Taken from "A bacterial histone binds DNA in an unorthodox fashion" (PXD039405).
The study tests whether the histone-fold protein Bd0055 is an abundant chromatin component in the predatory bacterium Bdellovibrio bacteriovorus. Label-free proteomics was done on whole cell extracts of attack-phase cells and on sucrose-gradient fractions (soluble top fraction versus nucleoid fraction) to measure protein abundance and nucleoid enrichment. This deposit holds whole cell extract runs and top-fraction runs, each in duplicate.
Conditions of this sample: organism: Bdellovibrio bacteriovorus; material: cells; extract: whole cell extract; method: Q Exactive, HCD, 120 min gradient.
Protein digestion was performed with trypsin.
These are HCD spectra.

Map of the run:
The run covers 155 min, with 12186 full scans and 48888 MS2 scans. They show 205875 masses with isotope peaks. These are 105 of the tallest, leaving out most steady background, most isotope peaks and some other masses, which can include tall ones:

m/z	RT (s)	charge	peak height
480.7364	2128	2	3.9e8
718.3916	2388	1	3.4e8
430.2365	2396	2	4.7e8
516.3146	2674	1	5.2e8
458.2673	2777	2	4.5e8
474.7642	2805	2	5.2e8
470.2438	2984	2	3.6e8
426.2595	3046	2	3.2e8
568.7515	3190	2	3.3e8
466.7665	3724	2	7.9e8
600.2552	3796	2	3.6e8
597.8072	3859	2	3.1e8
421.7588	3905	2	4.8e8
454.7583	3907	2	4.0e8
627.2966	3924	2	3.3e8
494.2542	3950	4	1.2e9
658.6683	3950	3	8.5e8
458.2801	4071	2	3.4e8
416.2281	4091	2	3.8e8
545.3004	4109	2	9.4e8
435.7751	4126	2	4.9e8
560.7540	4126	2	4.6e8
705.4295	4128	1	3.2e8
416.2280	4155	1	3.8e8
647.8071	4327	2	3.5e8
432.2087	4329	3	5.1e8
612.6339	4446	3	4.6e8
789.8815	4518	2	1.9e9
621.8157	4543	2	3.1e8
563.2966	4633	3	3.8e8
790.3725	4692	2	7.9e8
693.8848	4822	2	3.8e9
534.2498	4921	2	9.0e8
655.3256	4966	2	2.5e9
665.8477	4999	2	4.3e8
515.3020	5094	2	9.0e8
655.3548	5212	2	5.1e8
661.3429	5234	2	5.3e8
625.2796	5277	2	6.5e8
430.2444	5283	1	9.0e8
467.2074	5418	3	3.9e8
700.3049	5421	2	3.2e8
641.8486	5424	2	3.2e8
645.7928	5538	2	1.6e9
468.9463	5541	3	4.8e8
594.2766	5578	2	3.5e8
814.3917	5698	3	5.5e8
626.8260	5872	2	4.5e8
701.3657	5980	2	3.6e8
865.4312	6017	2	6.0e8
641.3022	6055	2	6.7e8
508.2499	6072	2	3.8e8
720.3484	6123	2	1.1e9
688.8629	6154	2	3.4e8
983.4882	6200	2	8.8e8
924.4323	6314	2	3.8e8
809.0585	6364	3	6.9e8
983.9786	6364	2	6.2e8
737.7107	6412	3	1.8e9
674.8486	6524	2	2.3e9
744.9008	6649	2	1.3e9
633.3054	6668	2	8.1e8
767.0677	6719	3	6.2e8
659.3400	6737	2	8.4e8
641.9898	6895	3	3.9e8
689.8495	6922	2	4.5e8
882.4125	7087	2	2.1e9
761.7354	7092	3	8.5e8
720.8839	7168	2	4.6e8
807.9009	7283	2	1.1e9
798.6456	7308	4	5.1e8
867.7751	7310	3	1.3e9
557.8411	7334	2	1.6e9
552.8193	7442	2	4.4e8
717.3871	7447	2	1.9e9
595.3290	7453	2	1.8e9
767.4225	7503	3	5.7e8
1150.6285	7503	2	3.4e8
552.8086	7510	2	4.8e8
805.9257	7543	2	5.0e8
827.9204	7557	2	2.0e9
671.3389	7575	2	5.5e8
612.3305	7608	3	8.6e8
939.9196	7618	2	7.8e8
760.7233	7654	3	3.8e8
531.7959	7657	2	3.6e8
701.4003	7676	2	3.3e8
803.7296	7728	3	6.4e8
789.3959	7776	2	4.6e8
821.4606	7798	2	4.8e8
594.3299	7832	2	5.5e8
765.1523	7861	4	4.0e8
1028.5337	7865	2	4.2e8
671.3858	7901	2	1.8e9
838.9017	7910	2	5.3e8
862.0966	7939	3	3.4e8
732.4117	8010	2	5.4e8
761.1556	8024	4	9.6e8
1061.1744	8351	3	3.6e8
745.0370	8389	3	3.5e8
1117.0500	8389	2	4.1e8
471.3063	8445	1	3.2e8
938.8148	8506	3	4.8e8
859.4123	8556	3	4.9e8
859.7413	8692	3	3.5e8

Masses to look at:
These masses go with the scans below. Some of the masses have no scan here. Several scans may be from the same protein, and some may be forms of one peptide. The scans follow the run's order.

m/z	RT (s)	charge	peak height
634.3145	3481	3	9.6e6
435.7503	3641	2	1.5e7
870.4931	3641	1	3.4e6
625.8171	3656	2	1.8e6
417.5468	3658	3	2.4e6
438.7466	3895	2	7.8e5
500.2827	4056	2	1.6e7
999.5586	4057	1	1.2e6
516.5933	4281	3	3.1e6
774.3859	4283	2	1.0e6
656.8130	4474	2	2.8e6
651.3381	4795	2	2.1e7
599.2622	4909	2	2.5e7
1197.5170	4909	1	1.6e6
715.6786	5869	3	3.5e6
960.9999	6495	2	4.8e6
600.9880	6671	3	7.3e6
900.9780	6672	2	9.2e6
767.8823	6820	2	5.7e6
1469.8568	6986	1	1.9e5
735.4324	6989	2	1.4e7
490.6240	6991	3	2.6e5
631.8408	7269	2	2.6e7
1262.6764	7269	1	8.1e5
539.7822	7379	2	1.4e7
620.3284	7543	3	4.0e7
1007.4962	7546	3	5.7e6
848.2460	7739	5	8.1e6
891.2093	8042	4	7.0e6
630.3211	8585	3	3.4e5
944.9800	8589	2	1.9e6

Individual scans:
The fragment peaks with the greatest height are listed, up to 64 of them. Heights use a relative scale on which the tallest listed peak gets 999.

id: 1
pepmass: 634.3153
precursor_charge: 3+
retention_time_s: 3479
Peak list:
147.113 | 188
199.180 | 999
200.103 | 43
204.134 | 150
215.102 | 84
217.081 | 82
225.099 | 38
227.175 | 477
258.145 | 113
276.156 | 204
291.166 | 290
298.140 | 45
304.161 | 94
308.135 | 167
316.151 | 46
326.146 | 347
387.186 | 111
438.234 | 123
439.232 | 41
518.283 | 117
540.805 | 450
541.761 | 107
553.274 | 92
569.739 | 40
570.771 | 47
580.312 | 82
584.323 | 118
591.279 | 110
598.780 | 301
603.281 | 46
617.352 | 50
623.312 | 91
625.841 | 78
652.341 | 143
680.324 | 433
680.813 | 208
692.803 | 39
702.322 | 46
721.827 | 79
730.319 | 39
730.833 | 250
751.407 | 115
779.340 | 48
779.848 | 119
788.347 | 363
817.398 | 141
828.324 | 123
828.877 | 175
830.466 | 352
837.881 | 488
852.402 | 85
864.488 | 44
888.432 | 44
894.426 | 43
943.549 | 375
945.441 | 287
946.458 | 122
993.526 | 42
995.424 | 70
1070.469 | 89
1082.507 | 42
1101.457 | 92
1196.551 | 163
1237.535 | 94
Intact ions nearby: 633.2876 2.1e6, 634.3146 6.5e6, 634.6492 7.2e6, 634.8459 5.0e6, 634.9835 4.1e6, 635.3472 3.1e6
Putative peptide: IIVDTYGGHGAHGGGAFSGK - 0.99
Peaks accounted for:
147.11	y1
199.18	a2
204.13	y2
215.10	VD internal
217.08	DT internal
227.18	b2
291.17	y3
298.14	VDT-H2O internal
316.15	VDT internal
438.23	y4
541.76	y12^2
598.78	y14^2
623.31	y7
721.83	y16-H2O^2
730.83	y16^2
779.34	y17-H2O^2
788.35	y17^2
817.40	y9
828.88	y18-H2O^2
837.88	y18^2
888.43	y10
894.43	y19^2
945.44	y11
1082.51	y12
1196.55	y14
Further peaks fit a co-eluting peptide: TSHINVVLEEK (2+), giving y2 276.16, b3 326.15, b4 439.23, y4 518.28, b5 553.27, y5 617.35, b6 652.34, b7 751.41, b8 864.49, y8 943.55

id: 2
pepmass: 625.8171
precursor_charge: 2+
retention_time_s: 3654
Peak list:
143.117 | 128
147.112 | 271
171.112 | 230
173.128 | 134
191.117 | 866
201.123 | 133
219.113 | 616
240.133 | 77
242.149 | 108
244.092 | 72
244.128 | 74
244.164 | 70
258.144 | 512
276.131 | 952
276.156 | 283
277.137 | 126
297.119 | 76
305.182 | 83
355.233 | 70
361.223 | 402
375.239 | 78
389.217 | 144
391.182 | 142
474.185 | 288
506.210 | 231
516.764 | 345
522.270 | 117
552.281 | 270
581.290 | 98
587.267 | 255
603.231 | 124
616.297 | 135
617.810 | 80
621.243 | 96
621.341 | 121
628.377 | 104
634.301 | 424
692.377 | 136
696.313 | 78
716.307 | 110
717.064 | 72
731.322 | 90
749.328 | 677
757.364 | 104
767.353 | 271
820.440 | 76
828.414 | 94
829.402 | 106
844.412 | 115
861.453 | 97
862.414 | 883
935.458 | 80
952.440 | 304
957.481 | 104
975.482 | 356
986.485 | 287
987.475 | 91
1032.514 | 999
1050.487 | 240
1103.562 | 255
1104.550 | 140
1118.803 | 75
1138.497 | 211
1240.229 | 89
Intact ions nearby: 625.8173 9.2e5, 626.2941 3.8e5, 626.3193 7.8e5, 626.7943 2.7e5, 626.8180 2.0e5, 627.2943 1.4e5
Putative peptide: FAGLIDKDDEK - 0.99
Peaks accounted for:
147.11	y1
191.12	a2
219.11	b2
242.15	AGL internal
244.13	DK internal
258.14	y2-H2O
276.13	b3
276.16	y2
355.23	AGLI internal
361.22	a4
389.22	b4
391.18	y3
474.19	DKDD internal
506.21	y4
516.76	y9^2
552.28	y10^2
616.30	y5-H2O
634.30	y5
731.32	y6-H2O
749.33	y6
844.41	y7-H2O
862.41	y7
957.48	b9-H2O
975.48	b9
1032.51	y9
1103.56	y10
Further peaks fit a co-eluting peptide: IGEGQADFESAK (2+), giving b2 171.11, y3 305.18, y5 581.29, y7 767.35, y9 952.44, y11 1138.50

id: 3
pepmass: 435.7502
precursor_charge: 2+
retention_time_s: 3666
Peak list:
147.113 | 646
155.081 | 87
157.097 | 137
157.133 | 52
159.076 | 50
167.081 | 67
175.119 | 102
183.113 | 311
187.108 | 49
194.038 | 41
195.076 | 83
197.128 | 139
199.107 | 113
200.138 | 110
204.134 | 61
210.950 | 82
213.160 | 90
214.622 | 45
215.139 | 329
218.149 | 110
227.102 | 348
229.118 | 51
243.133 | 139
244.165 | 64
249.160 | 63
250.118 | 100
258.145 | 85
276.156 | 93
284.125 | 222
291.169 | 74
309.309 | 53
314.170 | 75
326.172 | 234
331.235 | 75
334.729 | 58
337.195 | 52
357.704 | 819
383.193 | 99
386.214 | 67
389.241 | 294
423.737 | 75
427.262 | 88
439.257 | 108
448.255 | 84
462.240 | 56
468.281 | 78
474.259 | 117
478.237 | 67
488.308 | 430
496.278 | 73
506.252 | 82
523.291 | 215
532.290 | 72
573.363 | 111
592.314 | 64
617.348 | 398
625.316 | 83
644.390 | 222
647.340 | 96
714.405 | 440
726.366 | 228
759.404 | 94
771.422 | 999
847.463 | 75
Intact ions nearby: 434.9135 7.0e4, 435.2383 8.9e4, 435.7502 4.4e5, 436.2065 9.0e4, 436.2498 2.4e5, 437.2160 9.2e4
Putative peptide: VGPEVLEK - 0.99
Peaks accounted for:
147.11	y1
155.08	GP internal
157.10	b2
199.11	PE-CO internal
213.16	VL internal
215.14	LE-CO internal
227.10	PE internal
229.12	EV internal
243.13	LE internal
258.15	y2-H2O
276.16	y2
284.13	GPE internal
326.17	PEV internal
357.70	y6^2
383.19	b4
386.21	y7^2
389.24	y3
439.26	PEVL internal
488.31	y4
617.35	y5
714.41	y6
771.42	y7

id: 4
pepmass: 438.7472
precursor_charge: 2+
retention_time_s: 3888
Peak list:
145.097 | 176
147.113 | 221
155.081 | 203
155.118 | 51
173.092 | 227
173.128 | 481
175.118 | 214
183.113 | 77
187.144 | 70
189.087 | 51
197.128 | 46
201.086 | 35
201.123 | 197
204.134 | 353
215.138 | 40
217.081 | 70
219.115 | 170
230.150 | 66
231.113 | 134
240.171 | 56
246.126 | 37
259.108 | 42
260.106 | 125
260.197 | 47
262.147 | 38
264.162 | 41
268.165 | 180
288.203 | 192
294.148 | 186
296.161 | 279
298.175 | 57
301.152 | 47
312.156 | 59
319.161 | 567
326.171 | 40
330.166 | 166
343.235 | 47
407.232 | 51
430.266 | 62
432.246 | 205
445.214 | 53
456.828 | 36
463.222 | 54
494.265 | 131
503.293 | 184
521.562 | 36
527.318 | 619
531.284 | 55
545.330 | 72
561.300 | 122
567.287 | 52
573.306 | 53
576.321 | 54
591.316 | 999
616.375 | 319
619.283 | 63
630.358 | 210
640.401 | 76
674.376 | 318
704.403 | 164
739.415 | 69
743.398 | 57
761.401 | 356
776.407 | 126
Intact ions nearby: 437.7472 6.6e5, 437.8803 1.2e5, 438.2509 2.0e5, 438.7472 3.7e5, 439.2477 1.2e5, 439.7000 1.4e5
Putative peptide: ATLPSLM(+15.99)K - 0.99
Peaks accounted for:
145.10	a2
147.11	y1
155.08	b2-H2O
173.09	b2
230.15	y2-CH4SO
264.16	y5-CH4SO^2
268.17	b3-H2O
294.15	y2
296.16	y5^2
298.18	LPS internal
343.24	y3-CH4SO
407.23	y3
430.27	y4-CH4SO
445.21	PSLM(+15.99) internal
494.27	y4
527.32	y5-CH4SO
573.31	y5-H2O
591.32	y5
640.40	y6-CH4SO
704.40	y6

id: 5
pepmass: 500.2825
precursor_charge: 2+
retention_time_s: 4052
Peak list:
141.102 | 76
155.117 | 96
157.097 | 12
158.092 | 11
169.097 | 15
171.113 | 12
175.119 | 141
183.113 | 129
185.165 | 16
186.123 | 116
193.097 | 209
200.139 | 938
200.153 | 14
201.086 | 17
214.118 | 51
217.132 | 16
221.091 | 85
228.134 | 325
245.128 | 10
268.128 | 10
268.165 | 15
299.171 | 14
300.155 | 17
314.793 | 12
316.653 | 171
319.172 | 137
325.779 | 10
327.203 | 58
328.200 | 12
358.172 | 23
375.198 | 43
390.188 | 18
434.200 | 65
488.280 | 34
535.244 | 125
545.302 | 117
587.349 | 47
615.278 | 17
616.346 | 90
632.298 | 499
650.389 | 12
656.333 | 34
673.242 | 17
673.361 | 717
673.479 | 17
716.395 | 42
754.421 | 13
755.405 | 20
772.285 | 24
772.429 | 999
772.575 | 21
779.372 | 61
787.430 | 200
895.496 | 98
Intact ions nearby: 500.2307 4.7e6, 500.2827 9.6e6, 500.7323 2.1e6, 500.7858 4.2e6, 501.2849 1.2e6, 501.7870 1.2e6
Putative peptide: NIVGAGLAER - 0.99
Peaks accounted for:
157.10	VG internal
158.09	y1-NH3
171.11	GL internal
175.12	y1
200.14	a2
201.09	AE internal
228.13	b2
299.17	GAGL internal
327.20	b3
358.17	y3-NH3
375.20	y3
488.28	y4
545.30	y5
616.35	y6
656.33	y7-NH3
673.36	y7
754.42	y8-H2O
755.41	y8-NH3
772.43	y8
Further peaks fit a co-eluting peptide: GYFPTDGSR (2+), giving b2 221.09, y3 319.17, y4 434.20, y5 535.24, y6 632.30, y7 779.37

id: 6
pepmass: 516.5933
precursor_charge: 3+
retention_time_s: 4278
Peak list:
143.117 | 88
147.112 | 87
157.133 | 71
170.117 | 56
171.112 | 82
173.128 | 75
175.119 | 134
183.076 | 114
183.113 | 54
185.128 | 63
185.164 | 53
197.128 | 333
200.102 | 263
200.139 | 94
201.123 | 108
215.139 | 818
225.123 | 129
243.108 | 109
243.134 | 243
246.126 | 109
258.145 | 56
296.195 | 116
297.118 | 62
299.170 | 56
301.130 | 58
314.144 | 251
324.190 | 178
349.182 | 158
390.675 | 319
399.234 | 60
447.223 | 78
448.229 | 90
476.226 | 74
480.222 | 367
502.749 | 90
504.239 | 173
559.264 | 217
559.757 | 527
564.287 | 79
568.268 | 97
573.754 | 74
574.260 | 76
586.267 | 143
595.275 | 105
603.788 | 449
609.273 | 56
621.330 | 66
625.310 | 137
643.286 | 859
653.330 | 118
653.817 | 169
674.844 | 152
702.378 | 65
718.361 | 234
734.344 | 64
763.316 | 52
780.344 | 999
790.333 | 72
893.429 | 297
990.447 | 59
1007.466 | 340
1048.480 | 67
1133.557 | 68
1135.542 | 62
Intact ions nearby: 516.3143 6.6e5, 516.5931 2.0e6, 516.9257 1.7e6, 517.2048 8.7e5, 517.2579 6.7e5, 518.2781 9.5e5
Putative peptide: ELVAQNIHYMSSR - 0.99
Peaks accounted for:
143.12	VA-CO internal
171.11	VA internal
175.12	y1
200.10	AQ internal
215.14	a2
225.12	b2-H2O
243.11	QN internal
243.13	b2
299.17	VAQ internal
301.13	HY internal
314.14	AQN internal
324.19	b3-H2O
349.18	y3
390.68	y6^2
480.22	y4
504.24	y8^2
559.26	y9-H2O^2
559.76	y9-NH3^2
568.27	y9^2
595.28	y10-NH3^2
603.79	y10^2
643.29	y5
763.32	y6-NH3
780.34	y6
893.43	y7
990.45	y8-NH3
1007.47	y8

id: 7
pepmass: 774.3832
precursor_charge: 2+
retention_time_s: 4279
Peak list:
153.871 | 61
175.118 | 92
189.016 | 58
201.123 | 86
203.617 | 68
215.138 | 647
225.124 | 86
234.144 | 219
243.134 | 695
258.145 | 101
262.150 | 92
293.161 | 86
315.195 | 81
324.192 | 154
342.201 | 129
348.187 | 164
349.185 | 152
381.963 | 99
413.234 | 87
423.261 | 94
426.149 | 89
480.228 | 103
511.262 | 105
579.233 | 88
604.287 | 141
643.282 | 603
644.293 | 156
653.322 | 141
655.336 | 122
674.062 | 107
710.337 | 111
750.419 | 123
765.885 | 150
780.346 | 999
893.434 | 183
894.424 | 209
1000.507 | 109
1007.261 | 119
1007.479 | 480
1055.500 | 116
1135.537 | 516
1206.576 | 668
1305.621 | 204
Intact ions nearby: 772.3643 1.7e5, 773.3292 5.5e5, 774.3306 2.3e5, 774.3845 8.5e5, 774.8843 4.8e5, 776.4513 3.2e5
The same neutral mass as scan 6, in a different charge state and at about the same time. The peaks in common include scan 6's b2, y1, y3, y4, y5, y6, y7 and y8.
Putative peptide: ELVAQNIHYMSSR - 0.99
Peaks accounted for:
175.12	y1
215.14	a2
225.12	b2-H2O
243.13	b2
262.15	y2
324.19	b3-H2O
342.20	b3
349.19	y3
413.23	b4
480.23	y4
643.28	y5
653.32	y11^2
655.34	b6
750.42	b7-H2O
765.89	p-NH3^2
780.35	y6
893.43	y7
1007.48	y8
1135.54	y9
1206.58	y10
1305.62	y11

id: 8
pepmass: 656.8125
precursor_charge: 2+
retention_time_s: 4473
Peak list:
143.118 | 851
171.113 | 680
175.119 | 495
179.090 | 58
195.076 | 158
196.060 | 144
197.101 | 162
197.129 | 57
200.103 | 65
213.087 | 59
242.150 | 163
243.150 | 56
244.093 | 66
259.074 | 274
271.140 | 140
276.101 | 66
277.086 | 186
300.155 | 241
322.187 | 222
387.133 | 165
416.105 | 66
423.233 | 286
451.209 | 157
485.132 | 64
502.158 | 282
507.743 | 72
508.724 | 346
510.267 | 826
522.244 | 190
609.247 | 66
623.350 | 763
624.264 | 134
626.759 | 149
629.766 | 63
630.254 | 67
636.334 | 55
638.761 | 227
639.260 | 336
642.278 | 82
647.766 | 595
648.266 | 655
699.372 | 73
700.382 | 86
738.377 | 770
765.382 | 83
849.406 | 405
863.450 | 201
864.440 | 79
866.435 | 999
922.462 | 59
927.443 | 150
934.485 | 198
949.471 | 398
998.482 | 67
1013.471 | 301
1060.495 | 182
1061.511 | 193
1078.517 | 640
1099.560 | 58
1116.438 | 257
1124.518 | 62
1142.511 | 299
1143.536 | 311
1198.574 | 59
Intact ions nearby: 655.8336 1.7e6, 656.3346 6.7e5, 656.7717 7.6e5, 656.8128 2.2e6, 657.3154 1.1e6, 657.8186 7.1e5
Putative peptide: AVEM(+15.99)QDLSTFR - 0.99
Peaks accounted for:
143.12	a2
171.11	b2
175.12	y1
244.09	QD internal
259.07	EM(+15.99)-H2O internal
276.10	M(+15.99)Q internal
277.09	EM(+15.99) internal
300.16	b3
322.19	y2
423.23	y3
510.27	y4
623.35	y5
738.38	y6
849.41	y7-NH3
866.44	y7
927.44	b9-CH4SO
949.47	y8-CH4SO
1013.47	y8
1078.52	y9-CH4SO
1142.51	y9

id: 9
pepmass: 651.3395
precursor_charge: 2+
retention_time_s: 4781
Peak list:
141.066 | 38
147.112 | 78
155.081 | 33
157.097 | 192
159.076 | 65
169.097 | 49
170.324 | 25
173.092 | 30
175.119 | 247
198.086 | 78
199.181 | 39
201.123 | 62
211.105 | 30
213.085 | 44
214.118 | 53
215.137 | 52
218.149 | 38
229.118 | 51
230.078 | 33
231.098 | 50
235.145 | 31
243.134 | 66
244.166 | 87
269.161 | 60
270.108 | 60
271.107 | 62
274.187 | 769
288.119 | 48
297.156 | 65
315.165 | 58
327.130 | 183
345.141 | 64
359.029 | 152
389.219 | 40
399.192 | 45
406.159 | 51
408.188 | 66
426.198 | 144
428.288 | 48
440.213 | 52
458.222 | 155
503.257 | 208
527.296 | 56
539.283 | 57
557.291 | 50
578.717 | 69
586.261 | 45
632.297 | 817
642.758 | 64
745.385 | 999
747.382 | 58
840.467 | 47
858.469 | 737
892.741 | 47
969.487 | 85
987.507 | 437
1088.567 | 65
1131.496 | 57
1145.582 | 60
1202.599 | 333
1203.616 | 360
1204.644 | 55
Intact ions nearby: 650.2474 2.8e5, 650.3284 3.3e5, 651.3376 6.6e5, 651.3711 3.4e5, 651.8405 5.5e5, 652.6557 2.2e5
Putative peptide: VGGTELIENDVR - 0.99
Peaks accounted for:
141.07	GT-H2O internal
157.10	b2
159.08	GT internal
175.12	y1
213.09	TE-H2O internal
214.12	b3
215.14	EL-CO internal
230.08	ND internal
231.10	TE internal
243.13	EL internal
270.11	GTE-H2O internal
274.19	y2
288.12	GTE internal
297.16	b4-H2O
315.17	b4
345.14	GGTE internal
389.22	y3
426.20	b5-H2O
503.26	y4
539.28	b6-H2O
557.29	b6
632.30	y5
745.39	y6
858.47	y7
969.49	y8-H2O
987.51	y8
1088.57	y9
1145.58	y10
1202.60	y11

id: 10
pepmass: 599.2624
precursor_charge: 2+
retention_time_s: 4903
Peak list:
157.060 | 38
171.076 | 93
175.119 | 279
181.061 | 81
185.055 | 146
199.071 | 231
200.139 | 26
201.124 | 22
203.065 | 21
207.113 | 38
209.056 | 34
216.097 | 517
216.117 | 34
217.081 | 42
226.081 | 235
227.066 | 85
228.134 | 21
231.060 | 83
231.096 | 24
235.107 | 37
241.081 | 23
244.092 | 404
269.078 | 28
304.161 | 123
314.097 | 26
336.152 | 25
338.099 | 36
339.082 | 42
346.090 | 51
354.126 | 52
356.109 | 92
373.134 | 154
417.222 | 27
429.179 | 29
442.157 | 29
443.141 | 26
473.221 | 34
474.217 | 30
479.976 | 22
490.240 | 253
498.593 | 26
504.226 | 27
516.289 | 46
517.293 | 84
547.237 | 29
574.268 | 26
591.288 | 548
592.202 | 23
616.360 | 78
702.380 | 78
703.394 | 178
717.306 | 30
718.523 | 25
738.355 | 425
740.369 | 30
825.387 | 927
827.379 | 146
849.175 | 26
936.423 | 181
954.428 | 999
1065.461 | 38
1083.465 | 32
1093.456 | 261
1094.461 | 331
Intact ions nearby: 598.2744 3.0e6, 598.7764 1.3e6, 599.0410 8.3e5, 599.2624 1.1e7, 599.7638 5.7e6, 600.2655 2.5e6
Putative peptide: NEESFTWER - 0.99
Peaks accounted for:
175.12	y1
199.07	ES-H2O internal
207.11	SF-CO internal
216.10	a2
217.08	ES internal
226.08	b2-H2O
227.07	b2-NH3
235.11	SF internal
244.09	b2
304.16	y2
356.11	b3-NH3
373.13	b3
442.16	b4-H2O
443.14	b4-NH3
490.24	y3
591.29	y4
738.36	y5
825.39	y6
936.42	y7-H2O
954.43	y7
1065.46	y8-H2O
1083.47	y8

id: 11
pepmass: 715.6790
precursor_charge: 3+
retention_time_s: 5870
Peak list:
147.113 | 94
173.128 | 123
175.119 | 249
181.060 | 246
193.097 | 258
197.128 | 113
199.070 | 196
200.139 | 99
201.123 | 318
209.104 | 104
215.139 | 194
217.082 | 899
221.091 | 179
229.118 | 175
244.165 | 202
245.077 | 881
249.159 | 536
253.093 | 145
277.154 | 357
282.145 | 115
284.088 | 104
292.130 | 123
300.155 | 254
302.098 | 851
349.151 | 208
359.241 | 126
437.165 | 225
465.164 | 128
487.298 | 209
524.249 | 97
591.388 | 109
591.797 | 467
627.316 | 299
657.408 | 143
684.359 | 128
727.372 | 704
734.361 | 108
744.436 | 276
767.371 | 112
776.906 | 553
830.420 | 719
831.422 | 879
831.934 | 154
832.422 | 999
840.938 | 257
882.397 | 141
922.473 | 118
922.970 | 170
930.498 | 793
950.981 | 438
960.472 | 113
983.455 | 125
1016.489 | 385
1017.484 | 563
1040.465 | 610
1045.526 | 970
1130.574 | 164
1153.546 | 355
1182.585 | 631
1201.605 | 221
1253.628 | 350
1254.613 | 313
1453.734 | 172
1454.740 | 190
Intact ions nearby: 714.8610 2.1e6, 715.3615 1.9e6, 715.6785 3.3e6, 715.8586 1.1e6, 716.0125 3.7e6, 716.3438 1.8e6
Putative peptide: DEGYQVSLAHDGESGIQAIR - 0.99
Peaks accounted for:
173.13	SL-CO internal
175.12	y1
193.10	GY-CO internal
201.12	SL internal
209.10	AH internal
217.08	a2
221.09	GY internal
245.08	b2
253.09	HD internal
284.09	b3-H2O
292.13	YQ internal
302.10	b3
349.15	GYQ internal
359.24	y3
437.17	a4
465.16	b4
487.30	y4
591.80	y11^2
627.32	y12^2
657.41	y6
727.37	y14^2
744.44	y7
776.91	y15^2
831.93	y16-H2O^2
832.42	y16-NH3^2
840.94	y16^2
922.47	y17^2
922.97	y17^2+i
930.50	y9
950.98	y18^2
1045.53	y10
1182.59	y11
1253.63	y12
1453.73	y14
1454.74	y14+i

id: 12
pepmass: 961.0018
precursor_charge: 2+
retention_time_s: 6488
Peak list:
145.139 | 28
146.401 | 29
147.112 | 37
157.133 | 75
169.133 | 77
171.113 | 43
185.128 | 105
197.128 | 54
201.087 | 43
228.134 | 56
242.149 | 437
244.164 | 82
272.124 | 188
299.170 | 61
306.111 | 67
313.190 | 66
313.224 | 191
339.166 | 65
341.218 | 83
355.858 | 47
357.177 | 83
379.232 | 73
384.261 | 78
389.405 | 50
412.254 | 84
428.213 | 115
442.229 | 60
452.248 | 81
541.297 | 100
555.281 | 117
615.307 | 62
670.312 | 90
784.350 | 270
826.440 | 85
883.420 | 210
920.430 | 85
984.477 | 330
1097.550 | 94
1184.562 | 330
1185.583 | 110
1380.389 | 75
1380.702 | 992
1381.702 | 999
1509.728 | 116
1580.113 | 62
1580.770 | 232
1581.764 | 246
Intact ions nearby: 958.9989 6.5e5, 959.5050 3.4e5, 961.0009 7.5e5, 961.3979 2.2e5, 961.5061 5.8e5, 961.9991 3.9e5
Putative peptide: AIGVAEPVSITVNDYGTSK - 0.99
Peaks accounted for:
147.11	y1
157.13	a2
169.13	PV-CO internal
171.11	IG internal
185.13	b2
197.13	PV internal
201.09	AE internal
228.13	GVA internal
242.15	b3
313.22	a4
341.22	b4
357.18	GVAE internal
384.26	a5
412.25	b5
541.30	b6
555.28	y5
670.31	y6
784.35	y7
883.42	y8
984.48	y9
1097.55	y10
1184.56	y11
1380.70	y13
1381.70	y13+i
1509.73	y14
1580.77	y15
1581.76	y15+i

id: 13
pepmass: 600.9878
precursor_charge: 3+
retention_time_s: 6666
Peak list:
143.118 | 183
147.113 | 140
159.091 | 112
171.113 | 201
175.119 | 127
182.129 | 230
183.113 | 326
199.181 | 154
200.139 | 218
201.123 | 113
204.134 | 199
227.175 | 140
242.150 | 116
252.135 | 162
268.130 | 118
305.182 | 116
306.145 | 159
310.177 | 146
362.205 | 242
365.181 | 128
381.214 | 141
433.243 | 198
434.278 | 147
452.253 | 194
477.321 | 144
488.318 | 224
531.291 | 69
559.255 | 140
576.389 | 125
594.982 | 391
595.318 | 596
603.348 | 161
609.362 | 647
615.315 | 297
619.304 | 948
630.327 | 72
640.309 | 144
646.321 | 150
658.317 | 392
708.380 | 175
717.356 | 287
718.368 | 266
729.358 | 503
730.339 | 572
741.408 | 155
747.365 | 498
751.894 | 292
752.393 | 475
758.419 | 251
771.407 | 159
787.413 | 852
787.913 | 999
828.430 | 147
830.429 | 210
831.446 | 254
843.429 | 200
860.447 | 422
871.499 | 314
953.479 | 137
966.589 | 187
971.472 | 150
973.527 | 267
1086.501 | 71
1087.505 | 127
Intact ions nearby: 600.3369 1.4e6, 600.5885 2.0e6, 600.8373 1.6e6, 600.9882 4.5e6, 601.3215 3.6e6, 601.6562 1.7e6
Putative peptide: VAPTSSWVLIQGEAGTGK - 0.99
Peaks accounted for:
143.12	a2
147.11	y1
159.09	immonium W
171.11	b2
204.13	y2
305.18	y3
362.21	y4
365.18	y8-H2O^2
433.24	y5
559.26	PTSSW internal
594.98	p-H2O^3
595.32	p-NH3^3
619.30	y7
658.32	PTSSWV internal
729.36	b7
730.34	y8-NH3
747.37	y8
828.43	b8
843.43	y9-NH3
860.45	y9
973.53	y10

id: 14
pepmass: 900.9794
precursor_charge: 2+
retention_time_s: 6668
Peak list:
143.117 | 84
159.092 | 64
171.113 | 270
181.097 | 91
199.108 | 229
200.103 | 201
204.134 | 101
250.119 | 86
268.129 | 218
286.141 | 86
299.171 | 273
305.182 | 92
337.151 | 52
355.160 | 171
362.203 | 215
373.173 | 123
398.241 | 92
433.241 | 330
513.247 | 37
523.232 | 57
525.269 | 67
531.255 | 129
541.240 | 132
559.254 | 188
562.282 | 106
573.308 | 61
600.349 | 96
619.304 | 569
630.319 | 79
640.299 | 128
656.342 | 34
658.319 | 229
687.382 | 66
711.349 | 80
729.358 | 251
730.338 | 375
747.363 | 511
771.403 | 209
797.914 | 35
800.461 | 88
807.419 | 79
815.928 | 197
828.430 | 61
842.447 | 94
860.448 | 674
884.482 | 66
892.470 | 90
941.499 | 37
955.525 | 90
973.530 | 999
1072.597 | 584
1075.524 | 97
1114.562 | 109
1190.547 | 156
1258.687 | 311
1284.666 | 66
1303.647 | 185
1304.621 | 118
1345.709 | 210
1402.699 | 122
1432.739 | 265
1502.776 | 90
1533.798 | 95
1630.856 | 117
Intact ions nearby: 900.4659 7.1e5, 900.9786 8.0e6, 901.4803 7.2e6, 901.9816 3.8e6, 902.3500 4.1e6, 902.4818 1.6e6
Same neutral mass as scan 13, at another charge and at about the same time. Recurring here: that scan's y2, y3, y4, y5, y7, y8, y9 and y10.
Putative peptide: VAPTSSWVLIQGEAGTGK - 0.99
Peaks accounted for:
143.12	a2
159.09	immonium W
171.11	b2
181.10	PT-H2O internal
199.11	PT internal
204.13	y2
268.13	PTS-H2O internal
286.14	PTS internal
299.17	IQG internal
305.18	y3
362.20	y4
373.17	PTSS internal
433.24	y5
525.27	b6-H2O
559.25	PTSSW internal
562.28	y6
619.30	y7
658.32	PTSSWV internal
711.35	b7-H2O
729.36	b7
730.34	y8-NH3
747.36	y8
807.42	y16-NH3^2
815.93	y16^2
828.43	b8
842.45	y9-H2O
860.45	y9
892.47	p-NH3^2
941.50	b9
955.53	y10-H2O
973.53	y10
1072.60	y11
1258.69	y12
1345.71	y13
1432.74	y14
1533.80	y15
1630.86	y16

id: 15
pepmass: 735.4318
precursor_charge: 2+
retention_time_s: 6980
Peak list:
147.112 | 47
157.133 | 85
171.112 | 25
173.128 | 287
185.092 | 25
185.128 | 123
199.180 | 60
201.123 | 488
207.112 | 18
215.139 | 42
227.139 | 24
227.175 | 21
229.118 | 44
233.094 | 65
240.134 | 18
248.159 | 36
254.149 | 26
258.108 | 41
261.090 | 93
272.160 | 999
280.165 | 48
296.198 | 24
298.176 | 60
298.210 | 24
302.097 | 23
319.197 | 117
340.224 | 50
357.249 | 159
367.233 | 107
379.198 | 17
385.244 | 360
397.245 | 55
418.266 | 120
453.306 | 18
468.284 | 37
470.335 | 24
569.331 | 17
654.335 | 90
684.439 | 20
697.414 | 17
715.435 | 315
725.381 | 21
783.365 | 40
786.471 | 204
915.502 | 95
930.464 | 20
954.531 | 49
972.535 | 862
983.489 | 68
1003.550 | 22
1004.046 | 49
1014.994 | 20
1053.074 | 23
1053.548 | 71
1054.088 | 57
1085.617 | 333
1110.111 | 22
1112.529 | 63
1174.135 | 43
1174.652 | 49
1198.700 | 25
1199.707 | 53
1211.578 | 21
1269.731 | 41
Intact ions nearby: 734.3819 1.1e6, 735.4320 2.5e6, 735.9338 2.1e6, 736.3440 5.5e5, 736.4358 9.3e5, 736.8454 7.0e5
Putative peptide: SIALIGEAPSIVATK - 0.99
Peaks accounted for:
147.11	y1
157.13	IA-CO internal
171.11	IG internal
173.13	a2
185.09	PS internal
185.13	IA internal
199.18	LI-CO internal
201.12	b2
227.18	LI internal
248.16	y2
254.15	b3-H2O
258.11	GEA internal
272.16	b3
280.17	PSI-H2O internal
298.18	PSI internal
298.21	IAL internal
319.20	y3
357.25	a4
367.23	b4-H2O
385.24	b4
397.25	PSIV internal
418.27	y4
468.28	PSIVA internal
569.33	PSIVAT internal
715.44	y7
786.47	y8
954.53	y10-H2O
972.54	y10
1085.62	y11
1198.70	y12
1269.73	y13

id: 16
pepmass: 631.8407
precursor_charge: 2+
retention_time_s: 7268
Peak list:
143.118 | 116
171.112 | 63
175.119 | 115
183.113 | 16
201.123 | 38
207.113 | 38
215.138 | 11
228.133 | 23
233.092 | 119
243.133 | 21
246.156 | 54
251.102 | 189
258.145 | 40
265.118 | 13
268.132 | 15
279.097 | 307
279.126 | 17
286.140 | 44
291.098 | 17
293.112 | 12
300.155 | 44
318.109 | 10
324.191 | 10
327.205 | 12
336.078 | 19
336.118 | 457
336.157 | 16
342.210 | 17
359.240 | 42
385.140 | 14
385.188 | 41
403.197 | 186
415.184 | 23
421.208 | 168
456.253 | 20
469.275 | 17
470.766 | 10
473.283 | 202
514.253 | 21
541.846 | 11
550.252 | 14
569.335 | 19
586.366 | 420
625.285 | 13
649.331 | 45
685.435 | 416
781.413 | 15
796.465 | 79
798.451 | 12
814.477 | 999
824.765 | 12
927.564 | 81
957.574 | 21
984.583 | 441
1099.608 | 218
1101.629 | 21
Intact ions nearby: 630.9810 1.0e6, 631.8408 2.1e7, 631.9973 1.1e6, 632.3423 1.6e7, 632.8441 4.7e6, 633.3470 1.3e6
Putative peptide: YDGIEVLNLAR - 0.99
Peaks accounted for:
143.12	GI-CO internal
171.11	GI internal
175.12	y1
215.14	IE-CO internal
228.13	LN internal
243.13	IE internal
246.16	y2
251.10	a2
279.10	b2
286.14	DGI internal
300.16	GIE internal
318.11	b3-H2O
336.12	b3
342.21	y3-NH3
359.24	y3
415.18	DGIE internal
456.25	y4-NH3
473.28	y4
569.34	y5-NH3
586.37	y5
685.44	y6
796.47	y7-H2O
814.48	y7
927.56	y8
984.58	y9
1099.61	y10

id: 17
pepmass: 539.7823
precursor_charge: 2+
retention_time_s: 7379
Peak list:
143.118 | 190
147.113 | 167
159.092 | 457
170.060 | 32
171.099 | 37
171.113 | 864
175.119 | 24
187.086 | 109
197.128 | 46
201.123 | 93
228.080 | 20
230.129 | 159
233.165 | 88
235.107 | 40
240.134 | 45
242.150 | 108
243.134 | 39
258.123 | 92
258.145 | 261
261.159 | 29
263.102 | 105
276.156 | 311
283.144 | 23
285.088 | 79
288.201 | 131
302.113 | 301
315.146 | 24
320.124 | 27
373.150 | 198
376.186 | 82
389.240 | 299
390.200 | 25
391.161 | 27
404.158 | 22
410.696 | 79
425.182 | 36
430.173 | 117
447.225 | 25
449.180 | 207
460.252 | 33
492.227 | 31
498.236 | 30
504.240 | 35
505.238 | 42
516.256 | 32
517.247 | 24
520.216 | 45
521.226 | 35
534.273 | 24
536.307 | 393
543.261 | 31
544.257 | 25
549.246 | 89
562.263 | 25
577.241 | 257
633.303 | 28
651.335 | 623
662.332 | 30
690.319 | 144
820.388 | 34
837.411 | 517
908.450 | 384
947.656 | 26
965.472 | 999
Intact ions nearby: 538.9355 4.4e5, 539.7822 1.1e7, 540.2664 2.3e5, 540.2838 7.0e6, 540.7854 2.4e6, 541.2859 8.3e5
Putative peptide: LGAWDFIEK - 0.99
Peaks accounted for:
143.12	a2
147.11	y1
159.09	immonium W
171.11	b2
230.13	AW-CO internal
233.17	FI-CO internal
235.11	DF-CO internal
242.15	b3
243.13	IE internal
258.12	AW internal
258.15	y2-H2O
261.16	FI internal
263.10	DF internal
276.16	y2
302.11	WD internal
315.15	GAW internal
373.15	AWD internal
376.19	DFI internal
389.24	y3
390.20	FIE internal
410.70	y6-NH3^2
430.17	GAWD internal
449.18	WDF internal
520.22	AWDF internal
536.31	y4
543.26	b5
562.26	WDFI internal
651.34	y5
662.33	a6
690.32	b6
820.39	y6-NH3
837.41	y6
908.45	y7
965.47	y8

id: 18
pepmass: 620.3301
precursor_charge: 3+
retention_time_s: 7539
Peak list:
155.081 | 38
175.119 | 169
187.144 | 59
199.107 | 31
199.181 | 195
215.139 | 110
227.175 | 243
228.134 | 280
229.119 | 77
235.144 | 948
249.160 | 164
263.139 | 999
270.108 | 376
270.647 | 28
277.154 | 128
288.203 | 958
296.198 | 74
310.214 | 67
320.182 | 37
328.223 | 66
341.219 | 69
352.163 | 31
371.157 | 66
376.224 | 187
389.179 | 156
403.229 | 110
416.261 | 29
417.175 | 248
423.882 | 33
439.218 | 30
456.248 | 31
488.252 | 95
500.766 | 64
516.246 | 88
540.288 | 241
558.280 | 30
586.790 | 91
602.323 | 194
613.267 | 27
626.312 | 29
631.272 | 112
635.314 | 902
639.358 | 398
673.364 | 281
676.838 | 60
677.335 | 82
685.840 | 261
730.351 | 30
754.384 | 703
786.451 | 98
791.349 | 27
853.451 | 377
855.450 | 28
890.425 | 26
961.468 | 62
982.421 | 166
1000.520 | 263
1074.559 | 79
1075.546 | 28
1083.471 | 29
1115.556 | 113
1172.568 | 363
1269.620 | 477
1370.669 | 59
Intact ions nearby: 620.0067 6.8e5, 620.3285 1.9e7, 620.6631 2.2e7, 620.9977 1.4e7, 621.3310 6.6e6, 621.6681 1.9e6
Putative peptide: VYILTPGDFVDVHDLR - 0.99
Peaks accounted for:
155.08	PG internal
175.12	y1
187.14	LT-CO internal
199.11	TP internal
199.18	IL-CO internal
215.14	LT internal
227.18	IL internal
229.12	DL internal
235.14	a2
249.16	YI-CO internal
263.14	b2
270.11	PGD internal
270.65	y4^2
277.15	YI internal
288.20	y2
310.21	ILT-H2O internal
320.18	y5^2
328.22	ILT internal
352.16	DVH internal
371.16	TPGD internal
376.22	b3
403.23	y3
417.18	PGDF internal
500.77	y8^2
516.25	PGDFV internal
540.29	y4
558.28	y9^2
586.79	y10^2
626.31	y11-H2O^2
631.27	PGDFVD internal
635.31	y11^2
639.36	y5
676.84	y12-H2O^2
677.34	y12-H2O^2+i
685.84	y12^2
754.38	y6
853.45	y7
1000.52	y8
1115.56	y9
1172.57	y10
1269.62	y11
1370.67	y12

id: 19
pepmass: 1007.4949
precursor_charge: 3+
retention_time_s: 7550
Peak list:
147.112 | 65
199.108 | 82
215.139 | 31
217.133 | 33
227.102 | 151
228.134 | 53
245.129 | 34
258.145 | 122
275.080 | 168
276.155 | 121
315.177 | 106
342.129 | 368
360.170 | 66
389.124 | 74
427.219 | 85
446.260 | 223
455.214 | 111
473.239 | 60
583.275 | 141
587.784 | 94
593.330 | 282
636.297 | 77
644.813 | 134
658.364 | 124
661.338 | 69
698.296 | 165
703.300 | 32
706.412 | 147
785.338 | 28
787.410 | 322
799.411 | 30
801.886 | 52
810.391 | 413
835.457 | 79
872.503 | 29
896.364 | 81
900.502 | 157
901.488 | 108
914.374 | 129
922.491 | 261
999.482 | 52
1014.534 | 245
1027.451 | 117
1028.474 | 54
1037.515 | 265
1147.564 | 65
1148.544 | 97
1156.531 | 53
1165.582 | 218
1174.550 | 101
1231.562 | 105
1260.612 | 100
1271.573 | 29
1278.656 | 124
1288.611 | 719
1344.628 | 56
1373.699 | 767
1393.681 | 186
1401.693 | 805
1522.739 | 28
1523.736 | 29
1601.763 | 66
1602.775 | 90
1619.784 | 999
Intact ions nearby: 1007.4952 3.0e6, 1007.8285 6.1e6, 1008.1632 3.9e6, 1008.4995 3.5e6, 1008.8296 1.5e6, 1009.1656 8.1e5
Putative peptide: ASRPFVEINC(+57.02)GGIPEDLQDSEIFGIEK - 0.99
Peaks accounted for:
147.11	y1
199.11	PE-CO internal
217.13	PF-CO internal
227.10	PE internal
228.13	IN internal
245.13	PF internal
258.15	y2-H2O
275.08	NC(+57.02) internal
276.16	y2
315.18	b3
342.13	PED internal
389.12	NC(+57.02)GG internal
446.26	y4
455.21	IPED internal
473.24	PFVE internal
583.28	PEDLQ internal
587.78	b10^2
593.33	y5
636.30	b12-NH3^2
644.81	b12^2
658.36	b6
698.30	PEDLQD internal
706.41	y6
787.41	b7
801.89	y14-NH3^2
810.39	y14^2
835.46	y7
872.50	a8
900.50	b8
922.49	y8
1014.53	b9
1037.52	y9
1147.56	y10-H2O
1148.54	y10-NH3
1165.58	y10
1260.61	a12
1271.57	b12-NH3
1278.66	y11
1288.61	b12
1344.63	y24-H2O^2
1373.70	a13
1393.68	y12
1401.69	b13
1522.74	y13
1523.74	y13+i
1601.76	y14-H2O
1602.78	y14-H2O+i
1619.78	y14

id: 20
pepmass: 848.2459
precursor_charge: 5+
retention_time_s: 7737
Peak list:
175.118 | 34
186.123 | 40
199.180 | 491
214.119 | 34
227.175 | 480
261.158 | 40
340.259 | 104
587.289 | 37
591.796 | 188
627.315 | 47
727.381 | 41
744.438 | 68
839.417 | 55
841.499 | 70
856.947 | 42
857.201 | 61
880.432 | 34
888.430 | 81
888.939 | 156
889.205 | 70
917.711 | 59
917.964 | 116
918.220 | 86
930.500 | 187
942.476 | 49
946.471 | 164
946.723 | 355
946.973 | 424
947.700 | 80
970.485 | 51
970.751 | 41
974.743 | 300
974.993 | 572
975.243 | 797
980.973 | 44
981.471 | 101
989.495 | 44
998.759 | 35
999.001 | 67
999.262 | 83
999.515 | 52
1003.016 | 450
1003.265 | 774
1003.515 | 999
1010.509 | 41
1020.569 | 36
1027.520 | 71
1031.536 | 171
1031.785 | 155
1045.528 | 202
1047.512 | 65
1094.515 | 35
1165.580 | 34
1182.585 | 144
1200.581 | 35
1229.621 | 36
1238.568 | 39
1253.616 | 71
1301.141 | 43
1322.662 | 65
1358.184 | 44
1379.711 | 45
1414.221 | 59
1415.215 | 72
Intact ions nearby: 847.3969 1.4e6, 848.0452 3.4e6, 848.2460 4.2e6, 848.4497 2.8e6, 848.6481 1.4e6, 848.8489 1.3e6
Putative peptide: ILIIDDEAPIRDVLSASLRDEGYQVSLAHDGESGIQAIR isolated at M+2 - 0.60
Peaks accounted for:
175.12	y1
199.18	a2
227.18	b2
340.26	b3
591.80	y11^2
627.32	y12^2
744.44	y7
930.50	y9
1027.52	y10-H2O
1045.53	y10
1182.59	y11
1253.62	y12

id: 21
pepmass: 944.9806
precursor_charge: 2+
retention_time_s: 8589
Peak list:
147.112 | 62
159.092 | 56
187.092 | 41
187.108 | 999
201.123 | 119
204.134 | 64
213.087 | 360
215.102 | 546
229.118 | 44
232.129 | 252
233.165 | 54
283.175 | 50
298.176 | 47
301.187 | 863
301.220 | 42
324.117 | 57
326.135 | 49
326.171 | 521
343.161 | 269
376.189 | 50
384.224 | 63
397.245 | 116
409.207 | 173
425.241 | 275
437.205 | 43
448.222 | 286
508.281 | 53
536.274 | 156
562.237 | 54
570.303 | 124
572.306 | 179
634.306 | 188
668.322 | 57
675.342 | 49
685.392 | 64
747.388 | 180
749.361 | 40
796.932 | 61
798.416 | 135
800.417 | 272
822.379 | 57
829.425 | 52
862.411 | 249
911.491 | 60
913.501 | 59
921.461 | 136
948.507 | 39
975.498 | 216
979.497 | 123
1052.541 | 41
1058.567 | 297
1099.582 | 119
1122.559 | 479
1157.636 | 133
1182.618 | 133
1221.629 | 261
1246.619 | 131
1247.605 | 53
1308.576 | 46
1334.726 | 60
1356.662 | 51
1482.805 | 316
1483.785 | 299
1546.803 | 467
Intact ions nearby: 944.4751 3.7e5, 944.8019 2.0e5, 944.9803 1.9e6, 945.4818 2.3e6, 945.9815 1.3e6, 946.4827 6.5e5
Putative peptide: DVQPDIVFLDIWM(+15.99)PGK - 0.99
Peaks accounted for:
147.11	y1
159.09	immonium W
187.11	a2
201.12	DI-CO internal
204.13	y2
213.09	PD internal
215.10	b2
229.12	DI internal
283.18	y3-H2O
301.19	y3
326.14	b3-NH3
326.17	PDI internal
343.16	b3
376.19	FLD internal
384.22	y4-CH4SO
425.24	PDIV internal
448.22	y4
562.24	DIWM(+15.99) internal
570.30	y5-CH4SO
572.31	PDIVF internal
634.31	y5
668.32	b6
685.39	PDIVFL internal
747.39	y6
798.42	y7-CH4SO
829.43	y14-NH3^2
862.41	y7
975.50	y8
1058.57	y9-CH4SO
1122.56	y9
1157.64	y10-CH4SO
1221.63	y10
1334.73	y11
1482.81	y13-CH4SO
1546.80	y13

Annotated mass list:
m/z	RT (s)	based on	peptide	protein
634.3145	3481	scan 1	IIVDTYGGHGAHGGGAFSGK	metK
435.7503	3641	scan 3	VGPEVLEK	metK
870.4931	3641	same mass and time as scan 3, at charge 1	VGPEVLEK	metK
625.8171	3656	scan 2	FAGLIDKDDEK	ntrX
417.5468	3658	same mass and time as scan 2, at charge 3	FAGLIDKDDEK	ntrX
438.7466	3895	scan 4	ATLPSLM(+15.99)K	Thioesterase (Q6MQC0)
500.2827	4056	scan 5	NIVGAGLAER	metK
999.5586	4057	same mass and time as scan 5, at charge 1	NIVGAGLAER	metK
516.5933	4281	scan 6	ELVAQNIHYMSSR	ntrX
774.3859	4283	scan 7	ELVAQNIHYMSSR	ntrX
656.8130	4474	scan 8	AVEM(+15.99)QDLSTFR	ntrX
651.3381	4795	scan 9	VGGTELIENDVR	ntrX
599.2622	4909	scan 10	NEESFTWER	metK
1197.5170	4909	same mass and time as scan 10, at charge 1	NEESFTWER	metK
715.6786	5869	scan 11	DEGYQVSLAHDGESGIQAIR	ntrX
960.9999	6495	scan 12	AIGVAEPVSITVNDYGTSK	metK
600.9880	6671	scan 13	VAPTSSWVLIQGEAGTGK	ntrX
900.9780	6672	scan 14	VAPTSSWVLIQGEAGTGK	ntrX
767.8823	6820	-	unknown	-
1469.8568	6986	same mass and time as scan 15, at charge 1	SIALIGEAPSIVATK	ntrX
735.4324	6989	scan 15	SIALIGEAPSIVATK	ntrX
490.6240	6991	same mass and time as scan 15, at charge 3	SIALIGEAPSIVATK	ntrX
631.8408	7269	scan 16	YDGIEVLNLAR	ntrX
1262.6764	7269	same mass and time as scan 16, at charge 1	YDGIEVLNLAR	ntrX
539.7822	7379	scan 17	LGAWDFIEK	ntrX
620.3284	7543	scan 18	VYILTPGDFVDVHDLR	ntrX
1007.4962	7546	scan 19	ASRPFVEINC(+57.02)GGIPEDLQDSEIFGIEK	ntrX
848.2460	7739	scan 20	ILIIDDEAPIRDVLSASLRDEGYQVSLAHDGESGIQAIR isolated at M+2 (uncertain)	ntrX, if the peptide is right
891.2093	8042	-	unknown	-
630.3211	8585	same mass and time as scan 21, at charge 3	DVQPDIVFLDIWM(+15.99)PGK	ntrX
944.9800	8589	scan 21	DVQPDIVFLDIWM(+15.99)PGK	ntrX

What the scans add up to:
- Scans 1, 3, 5, 10 and 12: 5 peptides of S-adenosylmethionine synthase (metK, Q6MPK2). These scans cover residues 247-266, 285-294, 302-328 and 364-372 of its 387 residues.
- Scans 2, 6, 7, 8, 9, 11, 13, 14, 15, 16, 17, 18, 19 and 21: 12 peptides of Nitrogen assimilation regulatory protein NtrX (ntrX, Q6MIW1). These scans cover residues 27-73, 99-107, 141-155, 161-218, 268-279 and 371-408 of its 457 residues. Scan 20 may belong here too.